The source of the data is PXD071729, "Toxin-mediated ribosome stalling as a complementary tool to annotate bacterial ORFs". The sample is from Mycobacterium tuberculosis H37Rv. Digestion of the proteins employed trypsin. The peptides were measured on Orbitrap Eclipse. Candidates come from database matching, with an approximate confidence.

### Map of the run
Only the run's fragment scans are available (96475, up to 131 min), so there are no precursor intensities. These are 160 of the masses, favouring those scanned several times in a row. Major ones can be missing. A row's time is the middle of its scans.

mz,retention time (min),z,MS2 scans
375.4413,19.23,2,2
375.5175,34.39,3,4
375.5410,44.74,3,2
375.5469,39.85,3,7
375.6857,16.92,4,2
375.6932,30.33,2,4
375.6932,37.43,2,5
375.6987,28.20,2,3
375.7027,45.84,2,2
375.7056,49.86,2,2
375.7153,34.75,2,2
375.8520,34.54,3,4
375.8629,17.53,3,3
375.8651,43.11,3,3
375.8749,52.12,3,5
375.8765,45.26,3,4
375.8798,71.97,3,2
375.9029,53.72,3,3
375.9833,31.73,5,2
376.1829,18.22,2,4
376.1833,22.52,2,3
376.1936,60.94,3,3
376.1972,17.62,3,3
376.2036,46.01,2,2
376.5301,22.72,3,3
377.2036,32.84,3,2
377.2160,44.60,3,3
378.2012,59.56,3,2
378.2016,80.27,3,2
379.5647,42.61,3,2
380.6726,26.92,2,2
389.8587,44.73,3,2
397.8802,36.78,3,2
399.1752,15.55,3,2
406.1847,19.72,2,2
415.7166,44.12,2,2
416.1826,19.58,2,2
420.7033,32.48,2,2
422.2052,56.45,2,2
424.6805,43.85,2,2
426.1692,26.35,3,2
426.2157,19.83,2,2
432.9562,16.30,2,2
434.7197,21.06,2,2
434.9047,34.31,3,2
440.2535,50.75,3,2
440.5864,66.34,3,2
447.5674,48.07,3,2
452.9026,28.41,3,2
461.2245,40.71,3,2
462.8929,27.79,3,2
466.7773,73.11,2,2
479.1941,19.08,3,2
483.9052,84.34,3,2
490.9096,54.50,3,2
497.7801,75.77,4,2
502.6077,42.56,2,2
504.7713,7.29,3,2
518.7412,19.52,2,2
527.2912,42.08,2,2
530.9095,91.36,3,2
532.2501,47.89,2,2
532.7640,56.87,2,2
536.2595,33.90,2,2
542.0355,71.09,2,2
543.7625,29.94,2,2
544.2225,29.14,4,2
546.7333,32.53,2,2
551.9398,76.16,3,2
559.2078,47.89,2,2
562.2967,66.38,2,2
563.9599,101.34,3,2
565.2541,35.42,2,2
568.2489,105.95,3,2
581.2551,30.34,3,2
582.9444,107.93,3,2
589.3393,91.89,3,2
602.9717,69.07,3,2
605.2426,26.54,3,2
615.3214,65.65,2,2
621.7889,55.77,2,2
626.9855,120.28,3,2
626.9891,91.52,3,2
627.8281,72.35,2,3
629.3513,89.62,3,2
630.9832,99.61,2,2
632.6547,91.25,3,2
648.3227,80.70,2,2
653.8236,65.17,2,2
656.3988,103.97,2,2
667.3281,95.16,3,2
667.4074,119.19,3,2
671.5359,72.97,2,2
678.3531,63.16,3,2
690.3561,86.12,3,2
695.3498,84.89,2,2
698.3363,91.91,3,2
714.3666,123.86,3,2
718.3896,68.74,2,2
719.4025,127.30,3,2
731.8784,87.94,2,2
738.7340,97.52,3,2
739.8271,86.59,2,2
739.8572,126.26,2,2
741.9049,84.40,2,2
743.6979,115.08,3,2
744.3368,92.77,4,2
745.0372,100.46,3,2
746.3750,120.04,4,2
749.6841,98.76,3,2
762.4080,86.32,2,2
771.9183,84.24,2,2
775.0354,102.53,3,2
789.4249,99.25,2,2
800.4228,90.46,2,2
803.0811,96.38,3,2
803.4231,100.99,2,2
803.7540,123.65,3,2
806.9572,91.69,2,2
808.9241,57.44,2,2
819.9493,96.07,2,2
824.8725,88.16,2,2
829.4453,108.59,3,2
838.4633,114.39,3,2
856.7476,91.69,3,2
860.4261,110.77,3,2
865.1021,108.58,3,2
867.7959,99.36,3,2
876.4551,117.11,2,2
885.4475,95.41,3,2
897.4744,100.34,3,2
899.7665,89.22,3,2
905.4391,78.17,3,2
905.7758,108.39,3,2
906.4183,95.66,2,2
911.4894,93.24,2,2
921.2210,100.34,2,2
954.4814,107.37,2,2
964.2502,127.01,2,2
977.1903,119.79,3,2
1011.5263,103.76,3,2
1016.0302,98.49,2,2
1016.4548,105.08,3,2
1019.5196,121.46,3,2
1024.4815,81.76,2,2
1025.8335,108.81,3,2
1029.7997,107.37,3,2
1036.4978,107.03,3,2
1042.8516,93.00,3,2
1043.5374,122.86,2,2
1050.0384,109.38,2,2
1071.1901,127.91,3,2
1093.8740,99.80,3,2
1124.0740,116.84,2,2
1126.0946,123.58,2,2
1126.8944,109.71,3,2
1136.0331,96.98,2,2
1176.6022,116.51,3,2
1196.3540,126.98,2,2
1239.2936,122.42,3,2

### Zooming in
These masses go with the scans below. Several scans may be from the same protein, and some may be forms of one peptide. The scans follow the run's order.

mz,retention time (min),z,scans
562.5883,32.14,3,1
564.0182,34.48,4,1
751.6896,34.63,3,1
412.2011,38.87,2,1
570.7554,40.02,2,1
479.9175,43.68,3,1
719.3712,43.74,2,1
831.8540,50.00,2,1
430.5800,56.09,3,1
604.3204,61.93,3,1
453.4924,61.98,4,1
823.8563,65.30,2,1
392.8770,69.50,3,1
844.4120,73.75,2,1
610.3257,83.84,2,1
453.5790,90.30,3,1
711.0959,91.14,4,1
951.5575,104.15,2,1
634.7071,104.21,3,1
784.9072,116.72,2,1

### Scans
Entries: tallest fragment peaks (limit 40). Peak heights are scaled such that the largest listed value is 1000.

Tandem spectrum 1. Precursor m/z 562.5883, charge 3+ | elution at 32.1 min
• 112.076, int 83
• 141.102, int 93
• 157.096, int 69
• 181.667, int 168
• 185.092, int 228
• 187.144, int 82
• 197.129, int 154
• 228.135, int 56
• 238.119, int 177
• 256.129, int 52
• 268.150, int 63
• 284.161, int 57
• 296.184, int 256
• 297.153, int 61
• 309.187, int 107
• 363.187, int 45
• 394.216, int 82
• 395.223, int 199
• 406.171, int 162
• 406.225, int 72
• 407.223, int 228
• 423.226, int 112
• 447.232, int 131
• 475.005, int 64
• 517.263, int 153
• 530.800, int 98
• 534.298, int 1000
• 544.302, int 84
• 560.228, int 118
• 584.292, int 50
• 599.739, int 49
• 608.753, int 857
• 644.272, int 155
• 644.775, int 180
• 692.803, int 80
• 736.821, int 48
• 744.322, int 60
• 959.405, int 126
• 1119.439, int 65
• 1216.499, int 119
Fragment ions: y11 2+ at 608.753; y12 2+ isotope at 644.775; internal SPA-H2O at 238.119; y12 2+ at 644.272; b2-H2O at 197.129; y5 at 447.232; y11 at 1216.499; y10 2+ at 560.228; a2 at 187.144; y13 2+ at 692.803; y10 at 1119.439; y7 at 744.322; b3-H2O at 284.161; internal SPA at 256.129; y6 at 584.292
Best candidate: LTSPAPC(+57.02)TNC(+57.02)HGSGAR
P(correct): 99%
Could also be: none
Source protein: Chaperone protein DnaJ 1 (dnaJ1, P9WNV9)

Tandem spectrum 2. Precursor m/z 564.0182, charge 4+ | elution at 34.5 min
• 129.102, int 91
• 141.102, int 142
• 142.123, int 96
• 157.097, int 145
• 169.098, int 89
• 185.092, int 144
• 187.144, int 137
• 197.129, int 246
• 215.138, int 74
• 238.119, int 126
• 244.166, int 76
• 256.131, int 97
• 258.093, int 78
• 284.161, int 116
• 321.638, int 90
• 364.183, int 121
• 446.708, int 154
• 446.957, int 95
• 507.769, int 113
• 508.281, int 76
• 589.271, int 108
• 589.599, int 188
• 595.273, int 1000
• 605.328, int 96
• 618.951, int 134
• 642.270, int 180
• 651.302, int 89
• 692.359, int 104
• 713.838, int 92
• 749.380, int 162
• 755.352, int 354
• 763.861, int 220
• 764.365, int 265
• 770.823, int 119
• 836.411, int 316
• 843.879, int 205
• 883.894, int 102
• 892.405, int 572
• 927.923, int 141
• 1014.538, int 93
Relative to scan 1, the neutral mass is about 567.30 Da heavier. Moved by the same mass, divided by the ion's charge: scan 1's y5 to 1014.538 (y11 here), y10 2+ to 843.879 (y16 2+ here), y11 2+ to 892.405 (y17 2+ here), y12 2+ to 927.923 (y18 2+ here).
Fragment ions: y17 3+ at 595.273; y17 2+ at 892.405; y15-NH3 2+ at 755.352; y15 2+ isotope at 764.365; b2-H2O at 197.129; y15 2+ at 763.861; y16 2+ at 843.879; y3-H2O 2+ at 157.097; internal SP at 185.092; internal PA-CO at 141.102; y18 2+ at 927.923; a2 at 187.144; y18 3+ at 618.951; internal SPA-H2O at 238.119; b3-H2O at 284.161; y11 2+ at 507.769; y17-NH3 2+ at 883.894; internal SPA at 256.131; y11 at 1014.538; y1-H2O at 129.102; y19 3+ at 651.302; internal PA at 169.098; internal PC(+57.02) at 258.093; y2 at 244.166; b2 at 215.138
Best candidate: LTSPAPC(+57.02)TNC(+57.02)HGSGARPGTSPK
P(correct): 90%
Could also be: none
Source protein: Chaperone protein DnaJ 1 (dnaJ1, P9WNV9)
Probable co-eluting peptide: TM(+15.99)GHAGAIVSGSSGTAAAK (3+, m/z 563.95): y7 at 605.328; b7 at 642.270; y8 at 692.359; y9 at 749.380; y10 at 836.411

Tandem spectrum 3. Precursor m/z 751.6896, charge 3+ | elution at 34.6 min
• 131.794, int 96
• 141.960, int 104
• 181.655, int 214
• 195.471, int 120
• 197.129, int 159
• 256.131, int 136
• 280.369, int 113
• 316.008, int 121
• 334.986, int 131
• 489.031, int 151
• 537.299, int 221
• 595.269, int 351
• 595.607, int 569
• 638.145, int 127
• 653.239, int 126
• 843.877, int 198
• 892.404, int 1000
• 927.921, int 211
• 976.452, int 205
Same neutral mass as scan 2, in a different charge state and at about the same time. The peaks in common include scan 2's y16 2+, y17 2+ and y18 2+.
Fragment ions: y17 2+ at 892.404; y18 2+ at 927.921; y19 2+ at 976.452; y16 2+ at 843.877; b2-H2O at 197.129; internal SPA at 256.131
Best candidate: LTSPAPC(+57.02)TNC(+57.02)HGSGARPGTSPK
P(correct): 60%
Could also be: none
Source protein: Chaperone protein DnaJ 1 (dnaJ1, P9WNV9), if the peptide is right

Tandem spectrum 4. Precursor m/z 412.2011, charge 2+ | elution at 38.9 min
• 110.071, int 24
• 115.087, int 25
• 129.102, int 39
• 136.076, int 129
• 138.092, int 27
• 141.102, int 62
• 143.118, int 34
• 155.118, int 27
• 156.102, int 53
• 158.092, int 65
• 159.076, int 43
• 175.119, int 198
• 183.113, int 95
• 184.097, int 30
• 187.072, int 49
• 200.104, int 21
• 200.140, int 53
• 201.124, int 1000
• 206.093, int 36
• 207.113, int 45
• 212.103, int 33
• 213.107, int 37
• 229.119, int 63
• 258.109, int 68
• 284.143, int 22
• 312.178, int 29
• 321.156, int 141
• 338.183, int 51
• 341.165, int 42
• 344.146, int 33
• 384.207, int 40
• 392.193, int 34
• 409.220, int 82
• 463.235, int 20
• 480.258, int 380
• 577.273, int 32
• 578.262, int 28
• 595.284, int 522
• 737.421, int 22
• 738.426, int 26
Fragment ions: a2 at 201.124; y5 at 595.284; y4 at 480.258; y1 at 175.119; y2-NH3 at 321.156; immonium Y at 136.076; y3 at 409.220; internal DAA at 258.109; y1-NH3 at 158.092; b2 at 229.119; y2 at 338.183; internal DA at 187.072; internal DA-CO at 159.076; y3-NH3 at 392.193; b3 at 344.146; y5-H2O at 577.273; y5-NH3 at 578.262; y4-NH3 at 463.235
Best candidate: DLDAAYR
P(correct): 99%
Could also be: none
Source protein: Glutamyl-tRNA(Gln) amidotransferase subunit A (gatA, P9WQA1)

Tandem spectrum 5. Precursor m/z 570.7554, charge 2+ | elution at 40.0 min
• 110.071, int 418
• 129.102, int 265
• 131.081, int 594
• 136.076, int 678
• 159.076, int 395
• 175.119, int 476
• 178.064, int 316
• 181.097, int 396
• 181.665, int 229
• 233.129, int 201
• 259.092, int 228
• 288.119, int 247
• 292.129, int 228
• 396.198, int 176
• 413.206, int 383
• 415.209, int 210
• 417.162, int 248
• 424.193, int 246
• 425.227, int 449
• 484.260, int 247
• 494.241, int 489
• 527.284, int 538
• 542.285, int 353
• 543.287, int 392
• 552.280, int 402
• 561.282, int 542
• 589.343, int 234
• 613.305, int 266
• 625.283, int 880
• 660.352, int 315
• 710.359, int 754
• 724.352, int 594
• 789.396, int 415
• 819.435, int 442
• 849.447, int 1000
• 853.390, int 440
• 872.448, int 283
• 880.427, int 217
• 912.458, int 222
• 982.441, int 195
Fragment ions: y5 at 625.283; a2 at 131.081; y6 at 724.352; y5-CH4SO at 561.282; y4 at 494.241; y1 at 175.119; y7 at 853.390; y7-CH4SO at 789.396; b2 at 159.076; y6-CH4SO at 660.352; b4 at 417.162; b3 at 288.119; y8 at 982.441
Best candidate: SAEEVMAM(+15.99)TR
P(correct): 95%
Could also be: none
Source protein: Glutamyl-tRNA(Gln) amidotransferase subunit A (gatA, P9WQA1)
Probable co-eluting peptide: SAGAHPYLTTPEHTAR (3+, m/z 570.29): b5 at 424.193; y4 at 484.260; y5 at 613.305; y6 at 710.359; y8 at 912.458

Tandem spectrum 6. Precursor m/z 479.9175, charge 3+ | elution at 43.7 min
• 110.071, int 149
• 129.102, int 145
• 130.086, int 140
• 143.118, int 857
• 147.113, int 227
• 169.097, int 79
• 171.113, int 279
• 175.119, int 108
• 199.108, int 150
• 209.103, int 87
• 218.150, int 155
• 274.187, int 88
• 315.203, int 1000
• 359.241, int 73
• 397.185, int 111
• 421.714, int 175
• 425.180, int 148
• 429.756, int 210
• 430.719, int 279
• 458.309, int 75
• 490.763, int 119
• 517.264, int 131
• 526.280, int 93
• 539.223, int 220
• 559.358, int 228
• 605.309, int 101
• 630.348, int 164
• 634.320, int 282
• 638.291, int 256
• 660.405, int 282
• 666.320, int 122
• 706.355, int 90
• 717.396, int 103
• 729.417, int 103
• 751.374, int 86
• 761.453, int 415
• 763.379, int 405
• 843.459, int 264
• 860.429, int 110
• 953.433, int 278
Fragment ions: y3 at 315.203; a2 at 143.118; y12 2+ at 634.320; b2 at 171.113; y8 at 843.459; y1 at 147.113; y6 at 630.348; y2 at 218.150; immonium H at 110.071; internal SEAH at 425.180; y1-H2O at 129.102; y1-NH3 at 130.086; y5 at 517.264; y9 2+ at 490.763; y7 at 729.417; y10 2+ at 526.280; internal AH at 209.103; internal PA at 169.097
Best candidate: AVSEAHNVLSDPAK
P(correct): 99%
Could also be: none
Source protein: Chaperone protein DnaJ 1 (dnaJ1, P9WNV9)
Probable co-eluting peptide: TPTTTVAIR (2+, m/z 480.28): y1 at 175.119; b2 at 199.108; y3 at 359.241; y4 at 458.309; y5 at 559.358; y6 at 660.405; y7 at 761.453

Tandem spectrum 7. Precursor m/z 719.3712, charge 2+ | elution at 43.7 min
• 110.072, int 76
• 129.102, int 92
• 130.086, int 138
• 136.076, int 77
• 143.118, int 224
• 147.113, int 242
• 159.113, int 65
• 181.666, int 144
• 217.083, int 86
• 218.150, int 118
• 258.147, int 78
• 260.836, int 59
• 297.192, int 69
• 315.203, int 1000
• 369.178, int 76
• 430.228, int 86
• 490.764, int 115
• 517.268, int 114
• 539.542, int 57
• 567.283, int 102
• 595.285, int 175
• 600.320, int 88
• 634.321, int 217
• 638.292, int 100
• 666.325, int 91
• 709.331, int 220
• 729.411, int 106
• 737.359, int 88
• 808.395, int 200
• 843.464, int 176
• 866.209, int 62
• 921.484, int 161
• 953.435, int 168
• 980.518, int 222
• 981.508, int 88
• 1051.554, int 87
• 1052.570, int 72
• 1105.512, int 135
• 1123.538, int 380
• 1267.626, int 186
The same neutral mass as scan 6, at another charge and at about the same time. Shared peaks include scan 6's y1, y2, y3, y5, y7, y8, y9 2+ and y12 2+.
Fragment ions: y3 at 315.203; b11 at 1123.538; y1 at 147.113; a2 at 143.118; y9 at 980.518; b7 at 709.331; y12 2+ at 634.321; b8 at 808.395; y12 at 1267.626; y8 at 843.464; b6 at 595.285; b9 at 921.484; y1-NH3 at 130.086; b11-H2O at 1105.512; y2 at 218.150; y9 2+ at 490.764; y5 at 517.268; y7 at 729.411; y1-H2O at 129.102; y10 at 1051.554; internal SE at 217.083; y4 at 430.228; b3 at 258.147; b4-H2O at 369.178; immonium H at 110.072; y3-H2O at 297.192
Best candidate: AVSEAHNVLSDPAK
P(correct): 99%
Could also be: none
Source protein: Chaperone protein DnaJ 1 (dnaJ1, P9WNV9)

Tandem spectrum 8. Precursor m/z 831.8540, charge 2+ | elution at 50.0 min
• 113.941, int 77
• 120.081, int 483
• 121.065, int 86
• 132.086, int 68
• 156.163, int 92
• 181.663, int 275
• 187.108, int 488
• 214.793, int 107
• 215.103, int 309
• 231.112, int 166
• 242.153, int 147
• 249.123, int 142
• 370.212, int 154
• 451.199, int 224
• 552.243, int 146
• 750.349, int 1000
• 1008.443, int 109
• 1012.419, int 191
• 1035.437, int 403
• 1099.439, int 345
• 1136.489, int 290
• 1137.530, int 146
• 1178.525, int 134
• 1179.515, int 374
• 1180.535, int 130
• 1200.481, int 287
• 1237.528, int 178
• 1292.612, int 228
Fragment ions: y7 at 750.349; a2 at 187.108; immonium F at 120.081; y10-CH4SO at 1035.437; y10 at 1099.439; b2 at 215.103; y11-CH4SO at 1136.489; y11 at 1200.481; y4 at 451.199; y9 at 1012.419; internal FT-H2O at 231.112; y5 at 552.243; internal FT at 249.123
Best candidate: DVFTTSDM(+15.99)PTTC(+57.02)GSK
P(correct): 99%
Could also be: none
Source protein: Glutamyl-tRNA(Gln) amidotransferase subunit A (gatA, P9WQA1)

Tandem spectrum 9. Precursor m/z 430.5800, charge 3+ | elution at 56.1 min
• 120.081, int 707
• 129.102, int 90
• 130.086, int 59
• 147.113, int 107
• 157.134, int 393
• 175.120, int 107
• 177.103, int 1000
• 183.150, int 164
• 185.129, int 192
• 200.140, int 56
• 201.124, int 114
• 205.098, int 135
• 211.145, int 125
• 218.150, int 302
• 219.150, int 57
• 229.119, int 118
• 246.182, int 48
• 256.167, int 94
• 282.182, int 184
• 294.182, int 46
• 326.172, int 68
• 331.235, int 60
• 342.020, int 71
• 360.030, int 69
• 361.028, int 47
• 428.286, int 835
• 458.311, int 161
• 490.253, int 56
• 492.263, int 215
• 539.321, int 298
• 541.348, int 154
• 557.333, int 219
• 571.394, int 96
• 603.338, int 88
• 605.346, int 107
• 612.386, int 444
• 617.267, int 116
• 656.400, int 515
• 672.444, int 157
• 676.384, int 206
Fragment ions: y4-H2O at 428.286; b7 at 617.267; y1 at 147.113; y1-H2O at 129.102; y1-NH3 at 130.086; y2 at 246.182
Best candidate: RSGGSGDLLVTVK at M+1
P(correct): 55%
Could also be: none
Source protein: Chaperone protein DnaJ 1 (dnaJ1, P9WNV9), if the peptide is right

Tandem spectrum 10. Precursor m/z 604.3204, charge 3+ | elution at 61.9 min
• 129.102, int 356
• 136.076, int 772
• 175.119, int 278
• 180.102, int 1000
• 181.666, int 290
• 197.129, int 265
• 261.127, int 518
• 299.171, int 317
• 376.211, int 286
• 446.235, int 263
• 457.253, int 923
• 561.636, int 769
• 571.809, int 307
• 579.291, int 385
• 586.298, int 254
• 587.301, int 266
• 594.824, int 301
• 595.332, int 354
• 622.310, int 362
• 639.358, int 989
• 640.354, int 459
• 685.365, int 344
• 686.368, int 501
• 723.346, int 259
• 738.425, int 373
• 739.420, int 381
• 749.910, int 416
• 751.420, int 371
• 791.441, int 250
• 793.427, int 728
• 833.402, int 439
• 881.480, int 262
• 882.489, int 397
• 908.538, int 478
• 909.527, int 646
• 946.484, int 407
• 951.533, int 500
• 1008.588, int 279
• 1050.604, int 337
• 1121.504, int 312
Fragment ions: y3 2+ at 180.102; immonium Y at 136.076; y15 3+ at 561.636; y14 2+ at 793.427; y8 at 951.533; y13 2+ at 749.910; y6 at 751.420; y1-H2O at 129.102; y9 at 1050.604; y5-NH3 2+ at 299.171; y6 2+ at 376.211
Best candidate: GAPSGDLYVTVHVRPDK
P(correct): 90%
Could also be: none
Source protein: Chaperone protein DnaJ 1 (dnaJ1, P9WNV9)

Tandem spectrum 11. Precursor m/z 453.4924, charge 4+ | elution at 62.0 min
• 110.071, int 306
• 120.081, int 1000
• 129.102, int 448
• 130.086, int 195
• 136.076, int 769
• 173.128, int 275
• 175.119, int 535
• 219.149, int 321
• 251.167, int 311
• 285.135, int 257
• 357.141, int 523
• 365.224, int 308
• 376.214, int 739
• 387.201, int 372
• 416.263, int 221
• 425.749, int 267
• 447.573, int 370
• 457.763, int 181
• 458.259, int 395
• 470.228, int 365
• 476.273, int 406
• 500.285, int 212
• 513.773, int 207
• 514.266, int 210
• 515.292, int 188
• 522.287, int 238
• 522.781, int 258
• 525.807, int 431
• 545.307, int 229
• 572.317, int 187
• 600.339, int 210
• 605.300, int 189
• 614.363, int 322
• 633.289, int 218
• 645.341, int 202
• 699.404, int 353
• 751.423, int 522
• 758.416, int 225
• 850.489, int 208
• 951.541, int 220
The same neutral mass as scan 10, in a different charge state and at about the same time. Recurring here: scan 10's y6, y6 2+ and y8.
Fragment ions: immonium Y at 136.076; y6 2+ at 376.214; internal PSGD at 357.141; y6 at 751.423; y1-H2O at 129.102; y9 2+ at 525.807; y8 2+ at 476.273; internal PSGDL at 470.228; y5 at 614.363; immonium H at 110.071; y7 2+ at 425.749; y8 at 951.541; internal PSGDLY at 633.289; y7 at 850.489; y1-NH3 at 130.086; y4 at 515.292
Best candidate: GAPSGDLYVTVHVRPDK
P(correct): 90%
Could also be: none
Source protein: Chaperone protein DnaJ 1 (dnaJ1, P9WNV9)

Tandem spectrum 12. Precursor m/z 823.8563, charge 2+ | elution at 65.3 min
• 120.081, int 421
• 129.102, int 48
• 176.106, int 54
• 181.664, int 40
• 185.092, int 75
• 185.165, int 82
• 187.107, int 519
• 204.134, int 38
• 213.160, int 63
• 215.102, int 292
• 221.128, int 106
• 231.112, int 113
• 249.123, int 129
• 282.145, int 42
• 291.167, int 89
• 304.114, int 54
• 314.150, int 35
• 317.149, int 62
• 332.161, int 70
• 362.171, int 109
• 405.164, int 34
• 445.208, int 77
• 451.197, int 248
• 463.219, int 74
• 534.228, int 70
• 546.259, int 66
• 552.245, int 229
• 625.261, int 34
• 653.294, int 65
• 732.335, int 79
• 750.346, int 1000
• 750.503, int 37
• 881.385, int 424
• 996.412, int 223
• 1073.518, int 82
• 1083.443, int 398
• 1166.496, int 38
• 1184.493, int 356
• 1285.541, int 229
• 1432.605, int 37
Against scan 8, this peptide measures about 16.00 Da lighter. Shared peaks include that scan's b2, y4, y5 and y7. Moved by the same mass: scan 8's y9 to 996.412, y10 to 1083.443, y11 to 1184.493.
Fragment ions: y7 at 750.346; a2 at 187.107; y8 at 881.385; immonium F at 120.081; y10 at 1083.443; y11 at 1184.493; b2 at 215.102; y4 at 451.197; y5 at 552.245; y12 at 1285.541; y9 at 996.412; internal FT at 249.123; internal FT-H2O at 231.112; b3 at 362.171; internal FT-CO at 221.128; y3 at 291.167; y7-H2O at 732.335; b4-H2O at 445.208; b4 at 463.219; y5-H2O at 534.228; b5-H2O at 546.259; y6 at 653.294; internal TSD at 304.114; y1-H2O at 129.102; y13 at 1432.605; internal TTSD at 405.164
Best candidate: DVFTTSDMPTTC(+57.02)GSK
P(correct): 99%
Could also be: none
Source protein: Glutamyl-tRNA(Gln) amidotransferase subunit A (gatA, P9WQA1)

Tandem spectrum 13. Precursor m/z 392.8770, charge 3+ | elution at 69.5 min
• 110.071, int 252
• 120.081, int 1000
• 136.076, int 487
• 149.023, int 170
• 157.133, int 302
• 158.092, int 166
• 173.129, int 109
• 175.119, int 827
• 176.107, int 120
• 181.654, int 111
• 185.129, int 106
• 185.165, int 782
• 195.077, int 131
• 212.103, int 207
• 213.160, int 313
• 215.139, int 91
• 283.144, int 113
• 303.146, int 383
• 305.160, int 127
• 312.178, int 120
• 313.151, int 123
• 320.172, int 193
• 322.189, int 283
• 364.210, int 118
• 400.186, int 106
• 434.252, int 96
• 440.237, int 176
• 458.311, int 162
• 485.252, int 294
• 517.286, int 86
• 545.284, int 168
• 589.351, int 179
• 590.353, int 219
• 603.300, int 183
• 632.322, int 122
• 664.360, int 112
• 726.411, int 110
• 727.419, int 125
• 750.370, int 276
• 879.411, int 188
Fragment ions: immonium F at 120.081; y1 at 175.119; immonium Y at 136.076; a2 at 157.133; y5 at 750.370; immonium H at 110.071; y6 at 879.411; y4 at 603.300; y3 at 440.237; y1-NH3 at 158.092; y2 at 312.178; b2 at 185.129
Best candidate: LALEFYQHR
P(correct): 99%
Could also be: none
Source protein: DJ-1/PfpI family protein (yajL, A0A062WKV8)

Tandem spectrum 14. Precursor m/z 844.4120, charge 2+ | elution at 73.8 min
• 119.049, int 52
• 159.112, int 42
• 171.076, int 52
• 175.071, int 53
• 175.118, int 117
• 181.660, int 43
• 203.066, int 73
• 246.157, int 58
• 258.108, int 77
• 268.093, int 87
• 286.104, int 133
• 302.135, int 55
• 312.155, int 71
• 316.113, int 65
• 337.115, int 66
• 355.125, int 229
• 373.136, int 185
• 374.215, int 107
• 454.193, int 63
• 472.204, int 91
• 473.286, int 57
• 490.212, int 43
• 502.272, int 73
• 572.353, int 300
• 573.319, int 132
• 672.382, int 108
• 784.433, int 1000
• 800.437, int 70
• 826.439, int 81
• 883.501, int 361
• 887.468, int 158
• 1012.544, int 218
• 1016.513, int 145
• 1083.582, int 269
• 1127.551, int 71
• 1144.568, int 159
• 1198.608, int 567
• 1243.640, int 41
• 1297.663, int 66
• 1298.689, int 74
Fragment ions: y8 at 784.433; y12 at 1198.608; y9 at 883.501; y6 at 572.353; y11 at 1083.582; y10 at 1012.544; b4-H2O at 373.136; b3-H2O at 286.104; y1 at 175.118; y4 at 374.215; b5-H2O at 472.204; b2 at 203.066; internal VPD at 312.155; internal DAE at 316.113; y2 at 246.157; y5 at 473.286; internal SVD at 302.135; a2 at 175.071; b5 at 490.212
Best candidate: DSTSVDAEVPDVVGAAR
P(correct): 99%
Could also be: none
Source protein: Glutamyl-tRNA(Gln) amidotransferase subunit A (gatA, P9WQA1)

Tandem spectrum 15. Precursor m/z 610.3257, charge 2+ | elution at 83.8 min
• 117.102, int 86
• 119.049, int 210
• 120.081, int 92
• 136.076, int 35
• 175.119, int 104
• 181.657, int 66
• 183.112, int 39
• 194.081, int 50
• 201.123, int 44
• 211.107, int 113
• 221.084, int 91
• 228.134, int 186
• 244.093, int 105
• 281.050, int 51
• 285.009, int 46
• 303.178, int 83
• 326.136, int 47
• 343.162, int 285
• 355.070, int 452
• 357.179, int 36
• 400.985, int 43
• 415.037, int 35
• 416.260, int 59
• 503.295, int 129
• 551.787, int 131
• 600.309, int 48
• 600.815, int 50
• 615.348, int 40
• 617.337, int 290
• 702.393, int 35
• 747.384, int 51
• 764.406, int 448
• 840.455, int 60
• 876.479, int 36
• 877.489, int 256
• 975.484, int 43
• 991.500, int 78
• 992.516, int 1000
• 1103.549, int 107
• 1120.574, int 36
Fragment ions: y9 at 992.516; y7 at 764.406; y6 at 617.337; b3 at 343.162; y8 at 877.489; b2 at 228.134; y10-H2O 2+ at 551.787; y5 at 503.295; b2-NH3 at 211.107; y10-NH3 at 1103.549; internal QD at 244.093; y1 at 175.119; immonium F at 120.081; y3 at 303.178; y4 at 416.260; y7-NH3 at 747.384; y6-NH3 at 600.309; b3-NH3 at 326.136; internal SL at 201.123; y9-NH3 at 975.484; internal SL-H2O at 183.112; y10 at 1120.574; internal QDL at 357.179
Best candidate: VQDLFNSLGAR
P(correct): 99%
Could also be: none
Source protein: DJ-1/PfpI family protein (yajL, A0A062WKV8)

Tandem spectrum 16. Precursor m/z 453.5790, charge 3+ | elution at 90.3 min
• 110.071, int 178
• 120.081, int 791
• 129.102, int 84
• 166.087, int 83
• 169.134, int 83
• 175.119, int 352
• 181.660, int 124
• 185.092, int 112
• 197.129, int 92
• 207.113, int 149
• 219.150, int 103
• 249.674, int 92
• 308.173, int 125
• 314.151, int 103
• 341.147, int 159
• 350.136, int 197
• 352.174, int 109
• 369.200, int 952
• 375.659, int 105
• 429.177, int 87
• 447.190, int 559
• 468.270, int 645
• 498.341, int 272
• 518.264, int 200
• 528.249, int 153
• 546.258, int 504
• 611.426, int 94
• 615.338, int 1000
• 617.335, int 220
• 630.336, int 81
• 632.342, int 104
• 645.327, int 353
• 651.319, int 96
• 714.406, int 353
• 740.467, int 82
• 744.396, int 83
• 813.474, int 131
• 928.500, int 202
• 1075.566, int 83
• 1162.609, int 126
Fragment ions: y5 at 615.338; y3 at 369.200; immonium F at 120.081; y4 at 468.270; internal PSFD at 447.190; b5 at 546.258; b6 at 645.327; y6 at 714.406; y1 at 175.119; a6 at 617.335; y8 at 928.500; a5 at 518.264; internal SFD at 350.136; immonium H at 110.071; b5-H2O at 528.249; y7 at 813.474; y10 at 1162.609; y5 2+ at 308.173; internal PS at 185.092; y3-NH3 at 352.174; b2 at 197.129; b7 at 744.396; a2 at 169.134; y9 at 1075.566; y11 2+ at 630.336
Best candidate: VPSFDVVFVGHR
P(correct): 99%
Could also be: none
Source protein: DJ-1/PfpI family protein (yajL, A0A062WKV8)

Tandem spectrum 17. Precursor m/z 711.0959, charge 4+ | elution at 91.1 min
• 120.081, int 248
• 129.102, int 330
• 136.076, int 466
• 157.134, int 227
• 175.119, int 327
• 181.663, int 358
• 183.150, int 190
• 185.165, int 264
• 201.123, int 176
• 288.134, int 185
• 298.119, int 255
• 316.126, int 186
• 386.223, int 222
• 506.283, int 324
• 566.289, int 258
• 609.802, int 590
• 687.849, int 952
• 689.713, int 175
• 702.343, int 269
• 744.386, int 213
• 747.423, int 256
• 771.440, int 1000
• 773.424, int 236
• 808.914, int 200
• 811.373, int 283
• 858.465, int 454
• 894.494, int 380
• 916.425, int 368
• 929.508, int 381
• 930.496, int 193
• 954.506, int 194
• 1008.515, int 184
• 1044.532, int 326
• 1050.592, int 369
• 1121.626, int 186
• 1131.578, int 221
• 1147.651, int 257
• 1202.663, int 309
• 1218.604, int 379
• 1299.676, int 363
Fragment ions: y6 at 771.440; y13 2+ at 687.849; y11 2+ at 609.802; immonium Y at 136.076; y7 at 858.465; y8 at 929.508; y11 at 1218.604; b7-H2O at 916.425; y12-H2O at 1299.676; y1 at 175.119; y9 at 1044.532; y10 2+ at 566.289; b2-H2O at 298.119; immonium F at 120.081; y6 2+ at 386.223; y10 at 1131.578; y14 2+ at 744.386; y15 2+ at 808.914; b2 at 316.126; a2 at 288.134
Best candidate: EWVEKDFYQELGVSSDASPEEIKR
P(correct): 90%
Could also be: none
Source protein: Chaperone protein DnaJ 1 (dnaJ1, P9WNV9)

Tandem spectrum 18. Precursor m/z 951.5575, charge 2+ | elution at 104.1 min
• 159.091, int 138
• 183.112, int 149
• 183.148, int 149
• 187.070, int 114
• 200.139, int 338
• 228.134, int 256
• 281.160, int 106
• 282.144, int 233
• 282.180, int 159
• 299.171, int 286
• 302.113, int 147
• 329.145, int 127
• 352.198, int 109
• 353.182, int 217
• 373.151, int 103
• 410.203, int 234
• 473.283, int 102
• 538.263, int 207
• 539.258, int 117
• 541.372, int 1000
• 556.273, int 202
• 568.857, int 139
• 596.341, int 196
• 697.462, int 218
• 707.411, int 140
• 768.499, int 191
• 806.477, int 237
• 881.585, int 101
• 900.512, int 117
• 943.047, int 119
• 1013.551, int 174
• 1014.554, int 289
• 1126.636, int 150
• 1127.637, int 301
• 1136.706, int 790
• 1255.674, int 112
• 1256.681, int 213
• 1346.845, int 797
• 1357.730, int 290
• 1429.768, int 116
Fragment ions: y5 at 541.372; y14 at 1346.845; y12 at 1136.706; a2 at 200.139; b3 at 299.171; b2 at 228.134; b5-NH3 at 410.203; b3-NH3 at 282.144; y7 at 697.462; b4-NH3 at 353.182; b6-H2O at 538.263; b6 at 556.273; y8 at 768.499; internal PLA at 282.180; y12 2+ at 568.857; internal AAGE at 329.145; precursor-NH3 2+ at 943.047; internal GE at 187.070; b4-H2O at 352.198; b3-H2O at 281.160; y9 at 881.585
Best candidate: QVAAGEPLPSALAGVPLALK
P(correct): 90%
Could also be: none
Source protein: Glutamyl-tRNA(Gln) amidotransferase subunit A (gatA, P9WQA1)
Probable co-eluting peptide: WDATATELNNALQNLAR (2+, m/z 950.98): b2 at 302.113; b3 at 373.151; y4 at 473.283; y9 at 1013.551; y10 at 1126.636; y11 at 1255.674

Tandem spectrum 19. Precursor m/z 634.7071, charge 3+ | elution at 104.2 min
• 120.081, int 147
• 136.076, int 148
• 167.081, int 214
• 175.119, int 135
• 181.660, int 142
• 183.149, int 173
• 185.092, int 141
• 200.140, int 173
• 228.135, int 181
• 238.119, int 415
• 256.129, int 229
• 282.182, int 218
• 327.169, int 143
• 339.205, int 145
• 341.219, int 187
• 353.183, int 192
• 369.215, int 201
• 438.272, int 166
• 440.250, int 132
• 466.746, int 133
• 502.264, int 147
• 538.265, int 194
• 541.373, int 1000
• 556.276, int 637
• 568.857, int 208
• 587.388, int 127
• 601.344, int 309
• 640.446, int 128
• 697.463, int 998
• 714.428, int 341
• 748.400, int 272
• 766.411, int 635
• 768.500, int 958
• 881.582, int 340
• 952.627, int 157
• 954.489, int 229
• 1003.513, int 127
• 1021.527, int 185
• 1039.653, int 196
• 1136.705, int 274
Same neutral mass as scan 18, at another charge and at about the same time. Shared peaks include that scan's b2, b6, y5, y7, y8, y9, y12 and y12 2+.
Fragment ions: y5 at 541.373; y7 at 697.463; y8 at 768.500; b6 at 556.276; b8 at 766.411; internal PSA-H2O at 238.119; y9 at 881.582; y12 at 1136.705; b8-H2O at 748.400; internal PSA at 256.129; internal PLA at 282.182; internal PS-H2O at 167.081; y12 2+ at 568.857; internal LPSA at 369.215; y11 at 1039.653; b6-H2O at 538.265; b4-NH3 at 353.183; internal LAGV at 341.219; b11 at 1021.527; b2 at 228.135; a2 at 200.140; y10 at 952.627; internal PS at 185.092; internal PSALA at 440.250; y6 at 640.446
Best candidate: QVAAGEPLPSALAGVPLALK
P(correct): 99%
Could also be: none
Source protein: Glutamyl-tRNA(Gln) amidotransferase subunit A (gatA, P9WQA1)

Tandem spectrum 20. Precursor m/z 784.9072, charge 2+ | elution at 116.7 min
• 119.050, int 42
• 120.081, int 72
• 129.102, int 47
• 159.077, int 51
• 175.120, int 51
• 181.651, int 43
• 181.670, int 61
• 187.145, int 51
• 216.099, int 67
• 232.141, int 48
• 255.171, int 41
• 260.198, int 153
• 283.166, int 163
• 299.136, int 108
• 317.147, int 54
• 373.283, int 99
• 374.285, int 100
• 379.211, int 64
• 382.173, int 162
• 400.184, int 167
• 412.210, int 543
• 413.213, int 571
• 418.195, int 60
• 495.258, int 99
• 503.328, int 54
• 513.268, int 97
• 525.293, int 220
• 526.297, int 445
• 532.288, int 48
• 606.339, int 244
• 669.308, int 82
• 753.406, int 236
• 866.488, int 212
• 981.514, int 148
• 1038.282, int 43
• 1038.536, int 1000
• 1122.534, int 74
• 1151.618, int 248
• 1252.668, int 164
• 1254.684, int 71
Fragment ions: y10 at 1038.536; y11 at 1151.618; y6 at 606.339; y7 at 753.406; y8 at 866.488; b5-H2O at 400.184; y12 at 1252.668; y9 at 981.514; b4-H2O at 299.136; b6-H2O at 513.268; immonium F at 120.081; b3 at 216.099; y3 at 379.211; b5 at 418.195; b4 at 317.147; y1 at 175.120; b2 at 159.077; y2 at 232.141; y5-NH3 at 532.288
Best candidate: TGGTTIGDLFGGLFGR
P(correct): 99%
Could also be: none
Source protein: Chaperone protein DnaJ 1 (dnaJ1, P9WNV9)

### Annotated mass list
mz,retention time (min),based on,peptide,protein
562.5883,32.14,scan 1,LTSPAPC(+57.02)TNC(+57.02)HGSGAR,dnaJ1
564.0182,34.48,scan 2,LTSPAPC(+57.02)TNC(+57.02)HGSGARPGTSPK,dnaJ1
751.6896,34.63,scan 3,LTSPAPC(+57.02)TNC(+57.02)HGSGARPGTSPK (uncertain),"dnaJ1, if the peptide is right"
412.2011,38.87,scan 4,DLDAAYR,gatA
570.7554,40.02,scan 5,SAEEVMAM(+15.99)TR,gatA
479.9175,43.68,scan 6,AVSEAHNVLSDPAK,dnaJ1
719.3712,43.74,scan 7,AVSEAHNVLSDPAK,dnaJ1
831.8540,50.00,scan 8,DVFTTSDM(+15.99)PTTC(+57.02)GSK,gatA
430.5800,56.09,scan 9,RSGGSGDLLVTVK at M+1 (uncertain),"dnaJ1, if the peptide is right"
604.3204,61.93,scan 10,GAPSGDLYVTVHVRPDK,dnaJ1
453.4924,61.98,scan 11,GAPSGDLYVTVHVRPDK,dnaJ1
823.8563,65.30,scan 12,DVFTTSDMPTTC(+57.02)GSK,gatA
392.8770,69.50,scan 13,LALEFYQHR,yajL
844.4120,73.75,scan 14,DSTSVDAEVPDVVGAAR,gatA
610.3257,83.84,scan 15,VQDLFNSLGAR,yajL
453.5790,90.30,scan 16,VPSFDVVFVGHR,yajL
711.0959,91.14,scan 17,EWVEKDFYQELGVSSDASPEEIKR,dnaJ1
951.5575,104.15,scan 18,QVAAGEPLPSALAGVPLALK,gatA
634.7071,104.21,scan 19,QVAAGEPLPSALAGVPLALK,gatA
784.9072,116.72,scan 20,TGGTTIGDLFGGLFGR,dnaJ1

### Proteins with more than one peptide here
- Scans 1, 2, 6, 7, 10, 11, 17 and 20: 6 peptides of Chaperone protein DnaJ 1 (dnaJ1, P9WNV9). These scans cover residues 5-28, 54-67, 120-135, 171-192 and 271-287 of its 395 residues. Scans 3 and 9 may belong here too.
- Scans 4, 5, 8, 12, 14, 18 and 19: 5 peptides of Glutamyl-tRNA(Gln) amidotransferase subunit A (gatA, P9WQA1). These scans cover residues 62-96, 239-255, 347-356 and 397-403 of its 494 residues.
- Scans 13, 15 and 16: 3 peptides of DJ-1/PfpI family protein (yajL, A0A062WKV8). These scans cover residues 26-37, 123-133 and 203-211 of its 212 residues.